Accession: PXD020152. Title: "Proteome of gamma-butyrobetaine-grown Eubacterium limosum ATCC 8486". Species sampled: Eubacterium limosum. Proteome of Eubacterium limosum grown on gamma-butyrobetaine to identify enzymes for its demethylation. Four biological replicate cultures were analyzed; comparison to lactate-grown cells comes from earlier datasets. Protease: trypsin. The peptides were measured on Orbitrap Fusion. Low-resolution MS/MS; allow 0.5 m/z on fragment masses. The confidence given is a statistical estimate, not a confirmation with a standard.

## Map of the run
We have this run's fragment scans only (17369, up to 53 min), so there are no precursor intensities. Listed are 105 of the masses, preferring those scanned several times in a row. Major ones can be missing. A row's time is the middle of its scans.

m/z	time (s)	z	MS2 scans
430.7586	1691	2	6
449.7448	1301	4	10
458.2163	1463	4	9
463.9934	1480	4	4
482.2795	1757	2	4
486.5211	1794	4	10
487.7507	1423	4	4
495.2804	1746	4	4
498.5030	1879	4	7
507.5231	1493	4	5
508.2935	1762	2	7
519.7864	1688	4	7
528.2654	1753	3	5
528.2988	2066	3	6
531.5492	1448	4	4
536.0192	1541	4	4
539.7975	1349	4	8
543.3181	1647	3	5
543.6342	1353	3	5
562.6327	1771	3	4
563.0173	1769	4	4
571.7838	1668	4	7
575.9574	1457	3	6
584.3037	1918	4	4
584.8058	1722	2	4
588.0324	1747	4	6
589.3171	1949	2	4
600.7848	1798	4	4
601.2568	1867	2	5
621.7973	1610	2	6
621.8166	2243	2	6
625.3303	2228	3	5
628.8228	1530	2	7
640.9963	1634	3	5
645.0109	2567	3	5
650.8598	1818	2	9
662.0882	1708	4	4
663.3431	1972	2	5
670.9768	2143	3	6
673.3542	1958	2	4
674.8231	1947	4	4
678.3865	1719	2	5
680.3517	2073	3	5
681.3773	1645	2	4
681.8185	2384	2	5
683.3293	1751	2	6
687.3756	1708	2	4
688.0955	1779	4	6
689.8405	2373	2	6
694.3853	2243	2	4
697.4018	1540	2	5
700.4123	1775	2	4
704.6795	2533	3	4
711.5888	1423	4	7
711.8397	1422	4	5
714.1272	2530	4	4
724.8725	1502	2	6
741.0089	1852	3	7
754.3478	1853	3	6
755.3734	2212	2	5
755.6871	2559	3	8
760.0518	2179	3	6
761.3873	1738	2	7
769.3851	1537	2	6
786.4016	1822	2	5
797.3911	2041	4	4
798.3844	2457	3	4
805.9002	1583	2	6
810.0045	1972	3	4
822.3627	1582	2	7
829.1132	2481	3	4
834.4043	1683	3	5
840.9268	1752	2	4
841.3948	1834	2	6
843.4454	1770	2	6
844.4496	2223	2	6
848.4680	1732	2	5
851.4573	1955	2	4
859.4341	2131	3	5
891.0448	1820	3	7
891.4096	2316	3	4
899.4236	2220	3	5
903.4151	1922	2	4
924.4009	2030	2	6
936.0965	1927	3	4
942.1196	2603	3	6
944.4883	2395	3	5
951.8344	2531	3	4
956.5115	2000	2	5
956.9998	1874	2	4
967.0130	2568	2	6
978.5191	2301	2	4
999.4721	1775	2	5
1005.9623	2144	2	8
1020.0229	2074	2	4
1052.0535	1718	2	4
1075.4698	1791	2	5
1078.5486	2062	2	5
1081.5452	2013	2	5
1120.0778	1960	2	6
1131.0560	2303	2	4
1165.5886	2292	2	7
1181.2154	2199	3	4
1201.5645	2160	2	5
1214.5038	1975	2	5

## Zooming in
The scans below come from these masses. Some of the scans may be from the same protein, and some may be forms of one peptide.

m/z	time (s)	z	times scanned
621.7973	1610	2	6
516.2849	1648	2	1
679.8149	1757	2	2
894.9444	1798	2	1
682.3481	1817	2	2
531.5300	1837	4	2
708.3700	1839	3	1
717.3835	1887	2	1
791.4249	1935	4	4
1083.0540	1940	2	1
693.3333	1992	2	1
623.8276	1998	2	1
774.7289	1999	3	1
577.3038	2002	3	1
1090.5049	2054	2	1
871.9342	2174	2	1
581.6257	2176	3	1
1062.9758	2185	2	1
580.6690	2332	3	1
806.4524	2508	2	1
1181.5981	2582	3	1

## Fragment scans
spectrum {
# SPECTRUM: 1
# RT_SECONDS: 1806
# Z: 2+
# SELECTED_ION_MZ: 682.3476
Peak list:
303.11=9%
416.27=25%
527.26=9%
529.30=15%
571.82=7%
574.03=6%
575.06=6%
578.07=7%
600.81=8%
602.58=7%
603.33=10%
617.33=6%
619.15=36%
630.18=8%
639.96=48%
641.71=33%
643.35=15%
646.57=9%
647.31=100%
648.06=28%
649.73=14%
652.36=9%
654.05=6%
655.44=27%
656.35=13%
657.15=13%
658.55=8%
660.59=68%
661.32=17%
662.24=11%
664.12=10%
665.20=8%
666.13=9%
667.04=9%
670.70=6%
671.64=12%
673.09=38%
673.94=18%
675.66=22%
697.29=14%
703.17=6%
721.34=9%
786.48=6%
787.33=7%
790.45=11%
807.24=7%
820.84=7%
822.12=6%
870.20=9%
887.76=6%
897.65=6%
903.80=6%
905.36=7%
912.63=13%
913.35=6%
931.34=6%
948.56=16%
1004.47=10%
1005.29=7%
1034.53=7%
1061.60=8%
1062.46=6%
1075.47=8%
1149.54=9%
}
Matched peaks: {"y2": 303.11, "y3": 416.27, "y4": 529.30, "y5": 643.35, "precursor-H2O++": 673.09, "b6": 721.34, "y6": 790.45, "y7": 905.36, "b8-NH3": 931.34, "b8": 948.56, "y8": 1034.53, "b9": 1061.60, "b9 13C": 1062.46, "y9": 1149.54}
First choice: LTDEDFNIIQR 0.99
Source protein: 23S rRNA (Uracil-5-)-methyltransferase RumA (B2M23_02860, A0AAC9W249)

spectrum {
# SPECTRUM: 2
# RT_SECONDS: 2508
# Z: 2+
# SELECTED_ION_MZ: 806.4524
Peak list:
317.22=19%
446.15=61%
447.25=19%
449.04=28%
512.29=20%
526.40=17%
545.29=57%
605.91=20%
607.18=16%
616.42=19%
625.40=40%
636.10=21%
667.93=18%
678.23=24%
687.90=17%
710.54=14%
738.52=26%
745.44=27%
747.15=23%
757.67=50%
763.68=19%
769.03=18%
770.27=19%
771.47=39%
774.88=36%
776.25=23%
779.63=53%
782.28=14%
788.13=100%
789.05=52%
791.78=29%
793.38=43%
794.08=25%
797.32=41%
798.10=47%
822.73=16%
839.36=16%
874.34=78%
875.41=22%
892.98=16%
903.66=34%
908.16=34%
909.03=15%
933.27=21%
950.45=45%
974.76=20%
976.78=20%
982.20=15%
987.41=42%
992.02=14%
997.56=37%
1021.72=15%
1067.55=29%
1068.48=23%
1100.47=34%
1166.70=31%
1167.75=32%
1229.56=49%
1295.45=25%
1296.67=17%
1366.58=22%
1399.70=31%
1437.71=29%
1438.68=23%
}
Matched peaks: {"y3": 317.22, "y4": 446.15, "y4 13C": 447.25, "b5": 512.29, "y5": 545.29, "y6": 616.42, "b6": 625.40, "b7": 738.52, "y7": 745.44, "precursor-H2O++": 797.32, "y8": 874.34, "y8 13C": 875.41, "y9": 987.41, "b10": 1067.55, "b10 13C": 1068.48, "y10": 1100.47, "b11": 1166.70, "y11": 1229.56, "b13": 1366.58, "y13": 1399.70, "b14": 1437.71, "b14 13C": 1438.68}
First choice: VIGIELIEEAVEAAR 0.99
Source protein: 23S rRNA (Uracil-5-)-methyltransferase RumA (B2M23_02860, A0AAC9W249)

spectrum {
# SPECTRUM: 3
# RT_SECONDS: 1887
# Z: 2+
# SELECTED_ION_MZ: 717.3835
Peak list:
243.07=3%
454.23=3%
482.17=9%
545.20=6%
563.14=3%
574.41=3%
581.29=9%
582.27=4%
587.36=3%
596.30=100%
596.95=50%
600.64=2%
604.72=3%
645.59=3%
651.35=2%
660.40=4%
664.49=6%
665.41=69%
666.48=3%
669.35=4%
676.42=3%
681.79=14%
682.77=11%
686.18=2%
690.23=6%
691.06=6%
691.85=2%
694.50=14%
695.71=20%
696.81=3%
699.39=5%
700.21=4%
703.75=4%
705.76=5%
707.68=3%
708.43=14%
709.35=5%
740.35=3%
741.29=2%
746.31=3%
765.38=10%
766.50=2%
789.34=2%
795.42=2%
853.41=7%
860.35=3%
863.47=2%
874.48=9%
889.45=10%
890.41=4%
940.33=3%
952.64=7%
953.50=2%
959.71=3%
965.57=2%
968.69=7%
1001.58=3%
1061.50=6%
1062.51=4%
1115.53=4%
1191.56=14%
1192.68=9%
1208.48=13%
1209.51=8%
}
Matched peaks: {"b2": 243.07, "y4": 482.17, "y5": 581.29, "y5 13C": 582.27, "y11++": 596.30, "b6-H2O": 651.35, "b6": 669.35, "y6-H2O": 676.42, "y6": 694.50, "precursor-H2O++": 708.43, "b7": 740.35, "y7": 765.38, "y7 13C": 766.50, "b8": 853.41, "b9": 952.64, "b9 13C": 953.50, "y9": 965.57, "b10": 1115.53, "y11": 1191.56, "y11 13C": 1192.68}
First choice: LEPESLAIVYSGR 0.99
Source protein: Xaa-Pro aminopeptidase (B2M23_14130, A0AAC9QV69)

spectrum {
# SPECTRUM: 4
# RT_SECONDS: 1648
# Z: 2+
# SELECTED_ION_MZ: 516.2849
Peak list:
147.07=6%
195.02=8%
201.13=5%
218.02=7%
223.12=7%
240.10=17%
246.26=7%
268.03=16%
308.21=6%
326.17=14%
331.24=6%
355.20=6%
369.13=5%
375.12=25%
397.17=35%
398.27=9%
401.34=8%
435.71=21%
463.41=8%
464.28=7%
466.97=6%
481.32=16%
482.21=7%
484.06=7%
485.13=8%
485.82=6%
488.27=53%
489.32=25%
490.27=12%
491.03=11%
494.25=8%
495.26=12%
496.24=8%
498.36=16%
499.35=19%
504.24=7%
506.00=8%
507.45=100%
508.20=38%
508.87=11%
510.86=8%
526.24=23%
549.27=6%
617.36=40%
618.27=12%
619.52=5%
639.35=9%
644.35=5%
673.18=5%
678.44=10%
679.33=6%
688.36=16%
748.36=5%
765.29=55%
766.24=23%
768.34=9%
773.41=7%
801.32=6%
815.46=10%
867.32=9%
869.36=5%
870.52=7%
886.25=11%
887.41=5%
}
Matched peaks: {"y1": 147.07, "y2": 246.26, "b3-H2O": 326.17, "y3": 375.12, "b4-H2O": 397.17, "b4-H2O 13C": 398.27, "y7++": 401.34, "y4": 488.27, "precursor-H2O++": 507.45, "b5-H2O": 526.24, "y5": 617.36, "y5 13C": 618.27, "b6-H2O": 639.35, "y6": 688.36, "b7-H2O": 768.34, "y7": 801.32, "b8-H2O": 867.32}
First choice: ETLAELEVK 0.99
Source protein: UDP-N-acetylmuramoylalanine--D-glutamate ligase (murD, A0AAC9QXR6)

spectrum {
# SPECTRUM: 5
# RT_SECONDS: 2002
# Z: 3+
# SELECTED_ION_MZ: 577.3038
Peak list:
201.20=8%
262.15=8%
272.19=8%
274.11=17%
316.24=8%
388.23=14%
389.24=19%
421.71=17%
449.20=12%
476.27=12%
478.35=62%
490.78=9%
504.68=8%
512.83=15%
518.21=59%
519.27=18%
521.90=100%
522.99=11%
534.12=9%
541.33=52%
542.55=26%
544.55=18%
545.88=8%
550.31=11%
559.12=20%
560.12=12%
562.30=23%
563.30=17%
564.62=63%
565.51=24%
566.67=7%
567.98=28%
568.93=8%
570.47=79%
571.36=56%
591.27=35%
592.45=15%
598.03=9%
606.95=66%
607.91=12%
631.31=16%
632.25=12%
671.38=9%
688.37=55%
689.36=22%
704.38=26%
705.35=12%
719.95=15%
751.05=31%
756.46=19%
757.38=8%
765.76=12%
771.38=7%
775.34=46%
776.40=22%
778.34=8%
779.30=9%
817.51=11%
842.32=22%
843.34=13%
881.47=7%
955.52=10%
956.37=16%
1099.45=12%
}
Matched peaks: {"b2": 201.20, "y2": 274.11, "y5++": 316.24, "y7++": 388.23, "y3": 389.24, "b8++": 421.71, "b9++": 478.35, "b10-H2O++": 512.83, "y4": 518.21, "y4 13C": 519.27, "b10++": 521.90, "b11-H2O++": 541.33, "y10++": 544.55, "b11++": 550.31, "b12-H2O++": 598.03, "b12++": 606.95, "y5": 631.31, "b13++ or y6-NH3": 671.38, "y6": 688.37, "y6 13C": 689.36, "b14-H2O++": 719.95, "y14-H2O++": 756.46, "b7": 771.38, "y7": 775.34, "y7 13C": 776.40, "b15++": 778.34, "b8": 842.32, "b8 13C": 843.34, "b9": 955.52, "b11": 1099.45}
First choice: ISIEEAQALSGIEDVR 0.99
Source protein: Xaa-Pro aminopeptidase (B2M23_14130, A0AAC9QV69)

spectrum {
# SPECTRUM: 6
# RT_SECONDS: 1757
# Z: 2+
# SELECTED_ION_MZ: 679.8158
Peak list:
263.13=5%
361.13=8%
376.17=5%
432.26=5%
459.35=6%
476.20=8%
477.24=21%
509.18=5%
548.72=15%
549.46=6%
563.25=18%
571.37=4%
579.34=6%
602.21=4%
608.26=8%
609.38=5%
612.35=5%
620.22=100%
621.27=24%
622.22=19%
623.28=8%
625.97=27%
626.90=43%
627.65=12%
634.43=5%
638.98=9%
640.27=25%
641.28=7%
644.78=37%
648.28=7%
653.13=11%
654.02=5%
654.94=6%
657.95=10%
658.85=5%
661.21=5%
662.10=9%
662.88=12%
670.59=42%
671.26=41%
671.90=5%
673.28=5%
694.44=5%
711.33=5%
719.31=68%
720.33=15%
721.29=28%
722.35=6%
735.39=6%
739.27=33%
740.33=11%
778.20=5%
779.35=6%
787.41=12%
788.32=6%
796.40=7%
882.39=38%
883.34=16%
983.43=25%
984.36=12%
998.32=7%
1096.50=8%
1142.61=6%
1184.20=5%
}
Matched peaks: {"b2": 263.13, "y3": 361.13, "b3": 376.17, "y4": 476.20, "b4": 477.24, "y10++": 548.72, "y5": 563.25, "y6-H2O": 602.21, "a5": 612.35, "y6": 620.22, "y6 13C": 621.27, "b5": 640.27, "b5 13C": 641.28, "precursor-H2O++": 670.59, "a6": 711.33, "y7": 719.31, "y7 13C": 720.33, "b6-H2O": 721.29, "b6-H2O 13C": 722.35, "b6": 739.27, "b6 13C": 740.33, "b7": 796.40, "y8": 882.39, "y9": 983.43, "y9 13C": 984.36, "b9": 998.32, "y10": 1096.50}
First choice: FDLTYVGSDGER 0.99
Source protein: Threonine--tRNA ligase (thrS, A0AAC9QX79)

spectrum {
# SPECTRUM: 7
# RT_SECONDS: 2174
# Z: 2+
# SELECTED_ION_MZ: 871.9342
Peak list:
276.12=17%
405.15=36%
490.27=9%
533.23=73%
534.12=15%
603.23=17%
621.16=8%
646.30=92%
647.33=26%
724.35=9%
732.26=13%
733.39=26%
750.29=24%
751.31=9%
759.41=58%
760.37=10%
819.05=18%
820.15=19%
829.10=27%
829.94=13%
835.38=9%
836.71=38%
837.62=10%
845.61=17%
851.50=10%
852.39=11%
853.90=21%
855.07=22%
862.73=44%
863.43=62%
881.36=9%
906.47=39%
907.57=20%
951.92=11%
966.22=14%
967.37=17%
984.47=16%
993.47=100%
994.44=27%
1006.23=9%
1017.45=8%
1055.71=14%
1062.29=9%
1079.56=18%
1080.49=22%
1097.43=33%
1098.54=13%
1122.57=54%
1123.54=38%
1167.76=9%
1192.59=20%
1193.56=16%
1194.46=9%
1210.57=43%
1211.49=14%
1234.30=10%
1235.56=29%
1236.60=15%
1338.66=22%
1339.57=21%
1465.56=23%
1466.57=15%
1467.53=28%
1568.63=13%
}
Matched peaks: {"y2": 276.12, "y3": 405.15, "y4": 533.23, "y4 13C": 534.12, "b5-H2O": 603.23, "b5": 621.16, "y5": 646.30, "y5 13C": 647.33, "b6-H2O": 732.26, "y12++ or b6-NH3": 733.39, "b6": 750.29, "b6 13C": 751.31, "y6": 759.41, "y6 13C": 760.37, "precursor-H2O++": 862.73, "y7": 906.47, "y7 13C": 907.57, "b8-NH3": 967.37, "b8": 984.47, "y8": 993.47, "y8 13C": 994.44, "b9-H2O": 1079.56, "b9-NH3": 1080.49, "b9": 1097.43, "b9 13C": 1098.54, "y9": 1122.57, "y9 13C": 1123.54, "b10-H2O": 1192.59, "b10": 1210.57, "b10 13C": 1211.49, "y10": 1235.56, "y10 13C": 1236.60, "b11": 1338.66, "b11 13C": 1339.57, "b12": 1467.53, "b13": 1568.63}
First choice: YNTELESFILQETR 0.99
Source protein: Xaa-Pro aminopeptidase (B2M23_14130, A0AAC9QV69)

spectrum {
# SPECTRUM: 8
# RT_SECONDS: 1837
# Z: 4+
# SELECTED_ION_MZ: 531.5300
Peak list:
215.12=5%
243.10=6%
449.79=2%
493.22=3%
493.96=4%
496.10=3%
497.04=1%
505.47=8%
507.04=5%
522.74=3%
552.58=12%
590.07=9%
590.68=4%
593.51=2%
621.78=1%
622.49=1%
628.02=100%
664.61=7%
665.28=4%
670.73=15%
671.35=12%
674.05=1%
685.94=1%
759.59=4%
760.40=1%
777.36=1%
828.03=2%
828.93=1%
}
Matched peaks: {"a2": 215.12, "b2": 243.10, "b9++": 505.47, "y15+++": 552.58, "y16+++": 590.07, "y11++": 593.51, "y17+++": 628.02, "y18+++": 670.73, "y15++": 828.03}
First choice: LEIIHFNAAEAHLGPYAEK 0.99
Source protein: Barstar family protein (B2M23_18060, A0AAC9W4N3)

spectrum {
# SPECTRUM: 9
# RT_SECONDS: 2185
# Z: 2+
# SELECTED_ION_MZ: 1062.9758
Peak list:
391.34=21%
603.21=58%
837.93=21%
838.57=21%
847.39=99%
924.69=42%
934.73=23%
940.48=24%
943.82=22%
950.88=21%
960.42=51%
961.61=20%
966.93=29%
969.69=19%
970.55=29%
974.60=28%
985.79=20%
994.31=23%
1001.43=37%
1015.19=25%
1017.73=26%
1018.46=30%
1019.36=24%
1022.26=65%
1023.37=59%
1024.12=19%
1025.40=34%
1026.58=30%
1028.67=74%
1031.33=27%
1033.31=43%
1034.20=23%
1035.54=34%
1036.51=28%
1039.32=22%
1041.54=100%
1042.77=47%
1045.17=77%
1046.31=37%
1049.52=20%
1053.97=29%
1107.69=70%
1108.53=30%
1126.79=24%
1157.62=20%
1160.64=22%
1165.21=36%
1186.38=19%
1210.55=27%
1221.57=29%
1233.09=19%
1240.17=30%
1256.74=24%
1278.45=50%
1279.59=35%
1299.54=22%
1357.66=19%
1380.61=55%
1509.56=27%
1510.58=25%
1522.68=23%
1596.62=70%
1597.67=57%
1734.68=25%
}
Matched peaks: {"y3": 391.34, "y5": 603.21, "y7": 847.39, "y8": 960.42, "y8 13C": 961.61, "b10": 1018.46, "b10 13C": 1019.36, "precursor-H2O++": 1053.97, "y9": 1107.69, "y9 13C": 1108.53, "b11": 1165.21, "b12": 1278.45, "b12 13C": 1279.59, "y11": 1380.61, "y12": 1509.56, "y12 13C": 1510.58, "b14": 1522.68, "y13": 1596.62, "y13 13C": 1597.67, "b16": 1734.68}
First choice: DAGGEVSEC(+57.02)LFIDEPDPFK 0.99
Source protein: Xaa-Pro aminopeptidase (B2M23_14130, A0AAC9QV69)

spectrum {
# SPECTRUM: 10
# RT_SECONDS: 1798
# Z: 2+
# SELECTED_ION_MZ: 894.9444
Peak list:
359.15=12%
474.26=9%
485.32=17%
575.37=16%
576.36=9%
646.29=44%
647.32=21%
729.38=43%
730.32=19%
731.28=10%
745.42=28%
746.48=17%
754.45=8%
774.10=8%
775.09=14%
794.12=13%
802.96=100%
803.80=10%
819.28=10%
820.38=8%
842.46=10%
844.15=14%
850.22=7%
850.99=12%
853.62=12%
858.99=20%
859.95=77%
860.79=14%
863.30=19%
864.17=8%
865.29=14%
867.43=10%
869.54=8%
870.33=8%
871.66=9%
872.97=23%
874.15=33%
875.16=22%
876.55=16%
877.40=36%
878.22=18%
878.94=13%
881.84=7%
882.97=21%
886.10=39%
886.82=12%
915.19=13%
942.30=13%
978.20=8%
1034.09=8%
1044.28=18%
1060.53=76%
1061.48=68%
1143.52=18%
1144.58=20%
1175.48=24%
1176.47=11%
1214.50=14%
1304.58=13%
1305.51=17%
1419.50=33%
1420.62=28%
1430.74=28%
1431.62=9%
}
Matched peaks: {"y3": 359.15, "y4": 474.26, "b5": 485.32, "y5": 575.37, "y6": 646.29, "y6 13C": 647.32, "b7": 729.38, "b7 13C": 730.32, "y7": 745.42, "y7 13C": 746.48, "y14++": 802.96, "y8": 874.15, "y8 13C": 875.16, "precursor-H2O++": 886.10, "b8": 915.19, "b9": 1044.28, "y9": 1060.53, "b10": 1143.52, "y10": 1175.48, "y10 13C": 1176.47, "b11": 1214.50, "y11": 1304.58, "y12": 1419.50, "y12 13C": 1420.62, "b13": 1430.74, "b13 13C": 1431.62}
First choice: AIGKDEDWEVATDALR 0.99
Source protein: Threonine--tRNA ligase (thrS, A0AAC9QX79)

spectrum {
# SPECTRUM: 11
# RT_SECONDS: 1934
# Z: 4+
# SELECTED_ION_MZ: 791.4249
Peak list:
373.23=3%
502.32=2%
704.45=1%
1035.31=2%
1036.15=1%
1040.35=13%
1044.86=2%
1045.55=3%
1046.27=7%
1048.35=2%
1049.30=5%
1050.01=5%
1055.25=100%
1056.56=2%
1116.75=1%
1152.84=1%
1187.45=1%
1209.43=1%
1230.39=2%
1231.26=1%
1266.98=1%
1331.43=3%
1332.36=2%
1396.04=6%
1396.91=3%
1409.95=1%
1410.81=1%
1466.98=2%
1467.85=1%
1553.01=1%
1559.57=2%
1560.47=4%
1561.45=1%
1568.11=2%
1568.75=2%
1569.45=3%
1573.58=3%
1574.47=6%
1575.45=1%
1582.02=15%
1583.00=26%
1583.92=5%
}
Matched peaks: none made
First choice: no peptide assigned

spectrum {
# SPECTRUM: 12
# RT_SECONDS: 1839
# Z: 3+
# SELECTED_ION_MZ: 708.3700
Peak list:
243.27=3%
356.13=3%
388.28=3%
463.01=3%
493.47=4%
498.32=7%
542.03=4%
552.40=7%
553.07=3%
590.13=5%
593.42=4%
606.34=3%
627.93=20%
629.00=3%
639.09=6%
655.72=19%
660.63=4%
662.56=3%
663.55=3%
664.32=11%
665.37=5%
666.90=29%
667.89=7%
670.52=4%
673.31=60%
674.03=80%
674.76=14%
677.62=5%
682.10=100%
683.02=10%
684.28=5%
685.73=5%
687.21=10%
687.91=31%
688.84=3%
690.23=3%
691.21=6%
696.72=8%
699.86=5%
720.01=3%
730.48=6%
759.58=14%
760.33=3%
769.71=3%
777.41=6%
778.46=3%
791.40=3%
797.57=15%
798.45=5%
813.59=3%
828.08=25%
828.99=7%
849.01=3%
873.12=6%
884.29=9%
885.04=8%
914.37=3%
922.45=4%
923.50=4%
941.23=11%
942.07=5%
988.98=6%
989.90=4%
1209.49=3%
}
Same neutral mass as scan 8, in a different charge state and at about the same time. Recurring here: that scan's b2, y15++ and y17+++.
Matched peaks: {"b2": 243.27, "b3": 356.13, "b5": 606.34, "y17+++": 627.93, "y6": 664.32, "y6 13C": 665.37, "b12++": 674.03, "b13++": 730.48, "y7": 777.41, "y7 13C": 778.46, "y15++": 828.08, "y16++": 884.29, "y8": 914.37, "y17++": 941.23, "b18++": 988.98, "b11": 1209.49}
First choice: LEIIHFNAAEAHLGPYAEK 0.99
Source protein: Barstar family protein (B2M23_18060, A0AAC9W4N3)

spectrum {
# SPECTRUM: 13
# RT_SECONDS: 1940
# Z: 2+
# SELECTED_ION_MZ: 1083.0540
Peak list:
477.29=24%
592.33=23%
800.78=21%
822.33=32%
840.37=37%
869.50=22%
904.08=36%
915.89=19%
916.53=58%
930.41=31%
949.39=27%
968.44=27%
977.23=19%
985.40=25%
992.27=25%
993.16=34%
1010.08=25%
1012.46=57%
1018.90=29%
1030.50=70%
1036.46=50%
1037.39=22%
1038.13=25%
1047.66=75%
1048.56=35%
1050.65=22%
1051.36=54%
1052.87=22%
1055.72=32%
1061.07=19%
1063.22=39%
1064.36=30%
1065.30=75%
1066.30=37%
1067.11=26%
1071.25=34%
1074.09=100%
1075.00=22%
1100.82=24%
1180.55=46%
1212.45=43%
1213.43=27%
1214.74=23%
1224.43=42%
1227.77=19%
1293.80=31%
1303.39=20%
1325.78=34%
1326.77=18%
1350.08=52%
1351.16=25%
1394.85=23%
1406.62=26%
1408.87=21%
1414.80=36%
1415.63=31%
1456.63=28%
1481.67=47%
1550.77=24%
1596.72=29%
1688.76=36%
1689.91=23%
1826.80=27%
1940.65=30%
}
Matched peaks: {"y5": 477.29, "y6": 592.33, "y8": 840.37, "b9-NH3": 968.44, "b9": 985.40, "b19++ or y19-H2O++": 1010.08, "y19++": 1018.90, "precursor-H2O++": 1074.09, "y11": 1180.55, "b11": 1212.45, "b11 13C": 1213.43, "y12": 1293.80, "b12": 1325.78, "b12 13C": 1326.77, "y13": 1394.85, "b13-H2O": 1408.87, "y14": 1481.67, "y15": 1596.72, "b15": 1688.76, "b15 13C": 1689.91, "y17": 1826.80}
First choice: KPITEDSTLNLLTFDSEGGK 0.99
Source protein: Threonine--tRNA ligase (thrS, A0AAC9QX79)

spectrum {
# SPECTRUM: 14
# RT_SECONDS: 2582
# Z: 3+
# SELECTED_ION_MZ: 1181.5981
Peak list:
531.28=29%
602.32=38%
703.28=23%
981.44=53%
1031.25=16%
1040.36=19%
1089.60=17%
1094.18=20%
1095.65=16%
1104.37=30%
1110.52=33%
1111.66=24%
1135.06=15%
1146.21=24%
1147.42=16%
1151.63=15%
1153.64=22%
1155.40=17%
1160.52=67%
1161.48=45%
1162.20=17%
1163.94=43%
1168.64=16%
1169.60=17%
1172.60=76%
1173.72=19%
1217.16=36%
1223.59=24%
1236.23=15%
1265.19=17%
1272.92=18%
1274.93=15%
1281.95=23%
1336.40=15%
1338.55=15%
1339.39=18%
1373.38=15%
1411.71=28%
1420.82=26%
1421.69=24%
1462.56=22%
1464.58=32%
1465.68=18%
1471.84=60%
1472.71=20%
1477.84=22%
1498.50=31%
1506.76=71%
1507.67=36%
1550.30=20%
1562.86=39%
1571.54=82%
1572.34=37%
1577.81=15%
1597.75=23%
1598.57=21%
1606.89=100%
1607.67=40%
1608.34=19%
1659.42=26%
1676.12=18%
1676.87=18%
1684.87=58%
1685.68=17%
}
Matched peaks: {"y5": 531.28, "y6": 602.32, "y7": 703.28, "y9": 981.44, "b20-H2O++": 1031.25, "b20++": 1040.36, "b21++": 1104.37, "y10": 1110.52, "y10 13C": 1111.66, "b22-H2O++": 1151.63, "b22++": 1160.52, "b23++": 1217.16, "y11": 1223.59, "y23++": 1274.93, "b24++": 1281.95, "b25++": 1339.39, "b26-H2O++": 1411.71, "b26++": 1420.82, "y13": 1464.58, "y13 13C": 1465.68, "b28++": 1506.76, "b29++": 1571.54, "y14": 1577.81, "b30-H2O++": 1597.75, "b30++": 1606.89, "y30++": 1608.34, "b32++": 1684.87}
First choice: VLDDHGLSASQLTISDEALLQIIEDYTAEAGVR 0.99
Source protein: Lon protease (lon, A0AAC9W4H8)

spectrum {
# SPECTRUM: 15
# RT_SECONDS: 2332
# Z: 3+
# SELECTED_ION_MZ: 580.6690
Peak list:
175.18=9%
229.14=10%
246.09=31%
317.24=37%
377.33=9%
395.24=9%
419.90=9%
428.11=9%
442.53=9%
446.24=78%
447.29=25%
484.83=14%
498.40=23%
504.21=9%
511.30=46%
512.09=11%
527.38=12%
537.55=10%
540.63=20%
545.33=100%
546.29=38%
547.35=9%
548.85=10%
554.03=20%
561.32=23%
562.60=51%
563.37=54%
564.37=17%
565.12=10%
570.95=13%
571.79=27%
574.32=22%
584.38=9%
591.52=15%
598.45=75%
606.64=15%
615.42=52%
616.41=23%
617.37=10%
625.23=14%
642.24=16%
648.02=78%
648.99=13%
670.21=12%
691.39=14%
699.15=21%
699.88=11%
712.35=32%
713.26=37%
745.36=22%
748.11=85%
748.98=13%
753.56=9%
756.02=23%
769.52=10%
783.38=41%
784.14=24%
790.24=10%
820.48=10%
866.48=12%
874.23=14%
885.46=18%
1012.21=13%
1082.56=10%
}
Compared with scan 2, this peptide measures about 128.09 Da heavier. The peaks in common include scan 2's y3, y4, y5 and y7. Shifted by that mass: scan 2's b6 to 753.56 (b7 here), b7 to 866.48 (b8 here).
Matched peaks: {"y1": 175.18, "y2-NH3": 229.14, "y2": 246.09, "y3": 317.24, "b7++": 377.33, "y4": 446.24, "y4 13C": 447.29, "b9++": 498.40, "b5": 511.30, "y5": 545.33, "y5 13C": 546.29, "b10-H2O++": 554.03, "b10++": 562.60, "b11++": 598.45, "y11++": 615.42, "b12++": 648.02, "b13++": 712.35, "y7": 745.36, "b14++": 748.11, "b7": 753.56, "b15++": 783.38, "b8": 866.48}
First choice: KVIGIELIEEAVEAAR 0.99
Source protein: 23S rRNA (Uracil-5-)-methyltransferase RumA (B2M23_02860, A0AAC9W249)

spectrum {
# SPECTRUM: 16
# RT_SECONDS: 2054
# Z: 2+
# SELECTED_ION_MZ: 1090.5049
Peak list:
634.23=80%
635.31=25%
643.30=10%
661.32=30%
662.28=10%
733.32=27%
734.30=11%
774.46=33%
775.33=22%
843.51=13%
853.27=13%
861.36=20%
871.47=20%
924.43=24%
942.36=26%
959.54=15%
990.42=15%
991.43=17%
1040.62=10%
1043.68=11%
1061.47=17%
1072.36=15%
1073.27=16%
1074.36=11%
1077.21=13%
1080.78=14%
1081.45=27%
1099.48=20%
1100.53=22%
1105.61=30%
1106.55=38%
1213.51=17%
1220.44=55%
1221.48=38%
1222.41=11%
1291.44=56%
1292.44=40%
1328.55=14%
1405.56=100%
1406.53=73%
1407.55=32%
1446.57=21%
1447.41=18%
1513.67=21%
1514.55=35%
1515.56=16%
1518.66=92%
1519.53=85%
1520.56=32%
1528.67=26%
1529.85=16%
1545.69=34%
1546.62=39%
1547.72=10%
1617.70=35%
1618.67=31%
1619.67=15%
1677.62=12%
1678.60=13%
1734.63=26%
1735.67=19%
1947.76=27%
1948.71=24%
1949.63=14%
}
Matched peaks: {"y5": 634.23, "y5 13C": 635.31, "b6-H2O": 643.30, "b6": 661.32, "b6 13C": 662.28, "y6": 733.32, "y6 13C": 734.30, "b7": 774.46, "y7": 861.36, "b8-NH3": 871.47, "b9-NH3": 942.36, "b9": 959.54, "y8": 990.42, "y18++": 1061.47, "precursor-H2O++": 1080.78, "y10": 1220.44, "y10 13C": 1221.48, "y11": 1291.44, "y11 13C": 1292.44, "y12": 1405.56, "y12 13C": 1406.53, "b13": 1446.57, "b13 13C": 1447.41, "y13": 1518.66, "y13 13C": 1519.53, "b14-NH3": 1528.67, "b14-NH3 13C": 1529.85, "b14": 1545.69, "b14 13C": 1546.62, "y14": 1617.70, "y14 13C": 1618.67, "b17": 1947.76, "b17 13C": 1948.71}
First choice: GEDFLVLNADDEQVC(+57.02)ELGR at M+1 0.99
Source protein: UDP-N-acetylmuramoylalanine--D-glutamate ligase (murD, A0AAC9QXR6)

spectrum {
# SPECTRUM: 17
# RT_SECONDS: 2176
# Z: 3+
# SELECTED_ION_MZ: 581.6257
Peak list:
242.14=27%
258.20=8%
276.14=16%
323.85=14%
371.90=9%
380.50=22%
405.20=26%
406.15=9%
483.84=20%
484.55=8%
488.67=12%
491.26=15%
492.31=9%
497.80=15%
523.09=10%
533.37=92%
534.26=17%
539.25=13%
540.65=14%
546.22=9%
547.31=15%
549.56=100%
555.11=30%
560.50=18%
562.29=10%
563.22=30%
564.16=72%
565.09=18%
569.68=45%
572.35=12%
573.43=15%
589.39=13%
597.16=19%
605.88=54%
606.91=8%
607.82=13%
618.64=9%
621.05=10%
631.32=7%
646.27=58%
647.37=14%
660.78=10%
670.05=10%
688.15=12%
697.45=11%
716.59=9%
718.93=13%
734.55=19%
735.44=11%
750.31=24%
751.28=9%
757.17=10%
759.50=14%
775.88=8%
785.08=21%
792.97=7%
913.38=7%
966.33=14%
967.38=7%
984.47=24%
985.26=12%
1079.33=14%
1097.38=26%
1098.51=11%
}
Same neutral mass as scan 7, at another charge and at about the same time. The peaks in common include that scan's b6, b8, y2, y3, y4, y5 and y6.
Matched peaks: {"y2-H2O": 258.20, "y2": 276.14, "y5++": 323.85, "y3": 405.20, "y3 13C": 406.15, "b8-H2O++": 483.84, "y4": 533.37, "y4 13C": 534.26, "b9++": 549.56, "y9++": 562.29, "b10++": 605.88, "y10++": 618.64, "y5": 646.27, "y5 13C": 647.37, "b11-H2O++": 660.78, "b11++": 670.05, "b12++": 734.55, "b6": 750.31, "b6 13C": 751.28, "y6": 759.50, "b13-H2O++": 775.88, "b13++": 785.08, "b8": 984.47}
First choice: YNTELESFILQETR 0.99
Source protein: Xaa-Pro aminopeptidase (B2M23_14130, A0AAC9QV69)

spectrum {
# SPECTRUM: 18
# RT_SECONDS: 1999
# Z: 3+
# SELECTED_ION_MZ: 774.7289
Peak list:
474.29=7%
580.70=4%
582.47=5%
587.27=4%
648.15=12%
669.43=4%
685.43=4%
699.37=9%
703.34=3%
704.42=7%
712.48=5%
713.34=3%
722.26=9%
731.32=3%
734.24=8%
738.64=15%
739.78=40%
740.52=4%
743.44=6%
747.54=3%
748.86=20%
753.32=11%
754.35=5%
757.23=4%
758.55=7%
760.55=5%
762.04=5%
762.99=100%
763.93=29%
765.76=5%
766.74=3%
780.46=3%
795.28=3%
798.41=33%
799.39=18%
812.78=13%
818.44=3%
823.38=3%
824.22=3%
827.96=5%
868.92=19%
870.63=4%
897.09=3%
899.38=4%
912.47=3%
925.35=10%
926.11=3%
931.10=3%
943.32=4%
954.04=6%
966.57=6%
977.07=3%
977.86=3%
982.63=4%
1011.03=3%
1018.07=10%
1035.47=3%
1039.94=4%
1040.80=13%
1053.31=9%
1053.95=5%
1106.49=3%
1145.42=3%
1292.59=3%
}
Matched peaks: {"y12++": 648.15, "y6": 669.43, "b6": 699.37, "y13++": 712.48, "y14++": 762.99, "b7-H2O": 780.46, "b7": 798.41, "b7 13C": 799.39, "y15++": 812.78, "y16++": 868.92, "b8": 899.38, "y17++": 925.35, "y19++": 1040.80}
First choice: IEDDILVTENGPEN(+0.98)LSPQIPK 0.65 / IEDDILVTEN(+0.98)GPENLSPQIPK 0.25
Source protein: Xaa-Pro aminopeptidase (B2M23_14130, A0AAC9QV69)

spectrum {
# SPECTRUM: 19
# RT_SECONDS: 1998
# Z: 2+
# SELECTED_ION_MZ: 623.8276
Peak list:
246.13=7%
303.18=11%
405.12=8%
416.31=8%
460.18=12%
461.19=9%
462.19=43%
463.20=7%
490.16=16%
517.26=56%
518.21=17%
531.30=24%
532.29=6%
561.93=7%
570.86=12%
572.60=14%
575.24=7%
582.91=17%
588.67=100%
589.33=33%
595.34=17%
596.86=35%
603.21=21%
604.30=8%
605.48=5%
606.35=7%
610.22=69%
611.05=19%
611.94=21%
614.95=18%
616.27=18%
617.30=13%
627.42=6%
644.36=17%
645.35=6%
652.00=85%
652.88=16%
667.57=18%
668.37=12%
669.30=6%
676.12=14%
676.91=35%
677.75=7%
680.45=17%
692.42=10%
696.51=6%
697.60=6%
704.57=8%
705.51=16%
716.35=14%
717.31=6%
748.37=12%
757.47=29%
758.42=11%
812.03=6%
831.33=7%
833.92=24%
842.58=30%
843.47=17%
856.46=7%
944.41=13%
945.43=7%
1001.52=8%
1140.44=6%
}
Matched peaks: {"y2": 246.13, "y3": 303.18, "y4": 416.31, "a5": 462.19, "b5": 490.16, "y5": 531.30, "y5 13C": 532.29, "a6": 575.24, "y11++": 595.34, "b6": 603.21, "b6 13C": 604.30, "precursor-H2O++": 614.95, "y6-NH3": 627.42, "y6": 644.36, "y6 13C": 645.35, "b7": 716.35, "b7 13C": 717.31, "y7": 757.47, "y7 13C": 758.42, "b8": 831.33, "y8": 856.46, "b9": 944.41, "b9 13C": 945.43, "b10": 1001.52}
First choice: GSDMVLLDLGAR 0.90
Source protein: Xaa-Pro aminopeptidase (B2M23_14130, A0AAC9QV69)

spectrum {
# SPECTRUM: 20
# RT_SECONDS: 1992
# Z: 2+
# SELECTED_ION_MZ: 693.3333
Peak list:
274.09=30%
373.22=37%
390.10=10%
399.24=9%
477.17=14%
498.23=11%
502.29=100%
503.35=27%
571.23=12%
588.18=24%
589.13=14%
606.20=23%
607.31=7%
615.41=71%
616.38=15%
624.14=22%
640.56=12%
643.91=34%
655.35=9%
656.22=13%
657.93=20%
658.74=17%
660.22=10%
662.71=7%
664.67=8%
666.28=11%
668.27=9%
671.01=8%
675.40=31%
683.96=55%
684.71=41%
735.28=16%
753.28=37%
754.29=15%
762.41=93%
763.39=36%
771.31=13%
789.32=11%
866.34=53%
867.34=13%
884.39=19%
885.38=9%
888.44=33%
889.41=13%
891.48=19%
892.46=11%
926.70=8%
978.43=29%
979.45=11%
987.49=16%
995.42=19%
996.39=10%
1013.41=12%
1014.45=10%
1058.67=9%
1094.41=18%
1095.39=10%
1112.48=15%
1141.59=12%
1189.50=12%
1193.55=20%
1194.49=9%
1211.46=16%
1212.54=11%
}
Matched peaks: {"y2": 274.09, "y3": 373.22, "b3-H2O": 390.10, "b4-H2O": 477.17, "y4": 502.29, "y4 13C": 503.35, "y9++": 571.23, "b5-H2O": 606.20, "b5-H2O 13C": 607.31, "y5": 615.41, "y5 13C": 616.38, "b5": 624.14, "precursor-H2O++": 683.96, "b6-H2O": 753.28, "b6-H2O 13C": 754.29, "y6": 762.41, "y6 13C": 763.39, "b6": 771.31, "b7-H2O": 866.34, "b7-H2O 13C": 867.34, "b7": 884.39, "b7 13C": 885.38, "y7": 891.48, "y7 13C": 892.46, "y8": 978.43, "y8 13C": 979.45, "b8-H2O": 995.42, "b8-H2O 13C": 996.39, "b8": 1013.41, "b9-H2O": 1094.41, "b9-H2O 13C": 1095.39, "b9": 1112.48, "y9": 1141.59, "b10-H2O": 1193.55, "b10-H2O 13C": 1194.49, "b10": 1211.46, "b10 13C": 1212.54}
First choice: EDYSEFIEVVR 0.99
Source protein: UDP-N-acetylmuramoylalanine--D-glutamate ligase (murD, A0AAC9QXR6)

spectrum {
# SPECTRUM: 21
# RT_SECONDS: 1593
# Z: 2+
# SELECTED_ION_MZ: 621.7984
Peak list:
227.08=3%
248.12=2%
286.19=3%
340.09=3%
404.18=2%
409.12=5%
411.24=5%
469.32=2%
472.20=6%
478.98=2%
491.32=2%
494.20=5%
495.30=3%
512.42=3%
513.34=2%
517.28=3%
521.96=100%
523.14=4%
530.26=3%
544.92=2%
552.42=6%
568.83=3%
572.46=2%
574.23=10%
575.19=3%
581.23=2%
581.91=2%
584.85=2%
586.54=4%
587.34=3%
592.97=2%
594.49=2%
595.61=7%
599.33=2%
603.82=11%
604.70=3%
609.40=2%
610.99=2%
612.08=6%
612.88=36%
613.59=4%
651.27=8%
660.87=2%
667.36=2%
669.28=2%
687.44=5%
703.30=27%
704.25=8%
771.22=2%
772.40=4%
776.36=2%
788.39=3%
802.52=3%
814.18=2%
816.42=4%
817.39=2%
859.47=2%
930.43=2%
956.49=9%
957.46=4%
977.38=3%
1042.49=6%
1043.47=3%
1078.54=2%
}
Matched peaks: {"y2": 248.12, "b4-H2O": 409.12, "y3": 411.24, "y8++": 521.96, "y4": 574.23, "y4 13C": 575.19, "precursor-H2O++": 612.88, "b6-H2O": 651.27, "b6": 669.28, "y5": 703.30, "y5 13C": 704.25, "y6": 816.42, "y6 13C": 817.39, "b8-H2O": 977.38, "y8": 1042.49, "y8 13C": 1043.47, "b9-H2O": 1078.54}
First choice: EAPEIEYYTK 0.99
Source protein: Threonine--tRNA ligase (thrS, A0AAC9QX79)

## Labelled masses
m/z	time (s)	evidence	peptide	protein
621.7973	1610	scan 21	EAPEIEYYTK	thrS
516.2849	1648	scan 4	ETLAELEVK	murD
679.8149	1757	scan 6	FDLTYVGSDGER	thrS
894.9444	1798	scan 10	AIGKDEDWEVATDALR	thrS
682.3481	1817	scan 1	LTDEDFNIIQR	23S rRNA (Uracil-5-)-methyltransferase RumA (A0AAC9W249)
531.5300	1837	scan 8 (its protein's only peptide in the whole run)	LEIIHFNAAEAHLGPYAEK	Barstar family protein (A0AAC9W4N3) (rests on one peptide)
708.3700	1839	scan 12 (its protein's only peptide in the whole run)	LEIIHFNAAEAHLGPYAEK	Barstar family protein (A0AAC9W4N3) (rests on one peptide)
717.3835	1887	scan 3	LEPESLAIVYSGR	Xaa-Pro aminopeptidase (A0AAC9QV69)
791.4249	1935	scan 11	unknown	-
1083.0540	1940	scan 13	KPITEDSTLNLLTFDSEGGK	thrS
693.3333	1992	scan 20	EDYSEFIEVVR	murD
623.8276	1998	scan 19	GSDMVLLDLGAR	Xaa-Pro aminopeptidase (A0AAC9QV69)
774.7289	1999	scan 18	IEDDILVTENGPEN(+0.98)LSPQIPK (site uncertain)	Xaa-Pro aminopeptidase (A0AAC9QV69)
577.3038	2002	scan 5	ISIEEAQALSGIEDVR	Xaa-Pro aminopeptidase (A0AAC9QV69)
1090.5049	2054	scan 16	GEDFLVLNADDEQVC(+57.02)ELGR at M+1	murD
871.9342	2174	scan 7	YNTELESFILQETR	Xaa-Pro aminopeptidase (A0AAC9QV69)
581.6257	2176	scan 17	YNTELESFILQETR	Xaa-Pro aminopeptidase (A0AAC9QV69)
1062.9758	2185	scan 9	DAGGEVSEC(+57.02)LFIDEPDPFK	Xaa-Pro aminopeptidase (A0AAC9QV69)
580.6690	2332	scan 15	KVIGIELIEEAVEAAR	23S rRNA (Uracil-5-)-methyltransferase RumA (A0AAC9W249)
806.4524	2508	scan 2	VIGIELIEEAVEAAR	23S rRNA (Uracil-5-)-methyltransferase RumA (A0AAC9W249)
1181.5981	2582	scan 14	VLDDHGLSASQLTISDEALLQIIEDYTAEAGVR	lon

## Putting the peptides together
- Scans 1, 2 and 15: 3 peptides of 23S rRNA (Uracil-5-)-methyltransferase RumA (B2M23_02860, A0AAC9W249). These scans cover residues 166-176 and 335-350 of its 454 residues.
- Scans 3, 5, 7, 9, 17, 18 and 19: 6 peptides of Xaa-Pro aminopeptidase (B2M23_14130, A0AAC9QV69). These scans cover residues 19-31, 67-85, 93-122, 245-256 and 379-399 of its 410 residues.
- Scans 4, 16 and 20: 3 peptides of UDP-N-acetylmuramoylalanine--D-glutamate ligase (murD, A0AAC9QXR6). These scans cover residues 48-56, 217-235 and 365-375 of its 458 residues.
- Scans 6, 10, 13 and 21: 4 peptides of Threonine--tRNA ligase (thrS, A0AAC9QX79). These scans cover residues 48-67, 129-138, 424-439 and 490-501 of its 637 residues.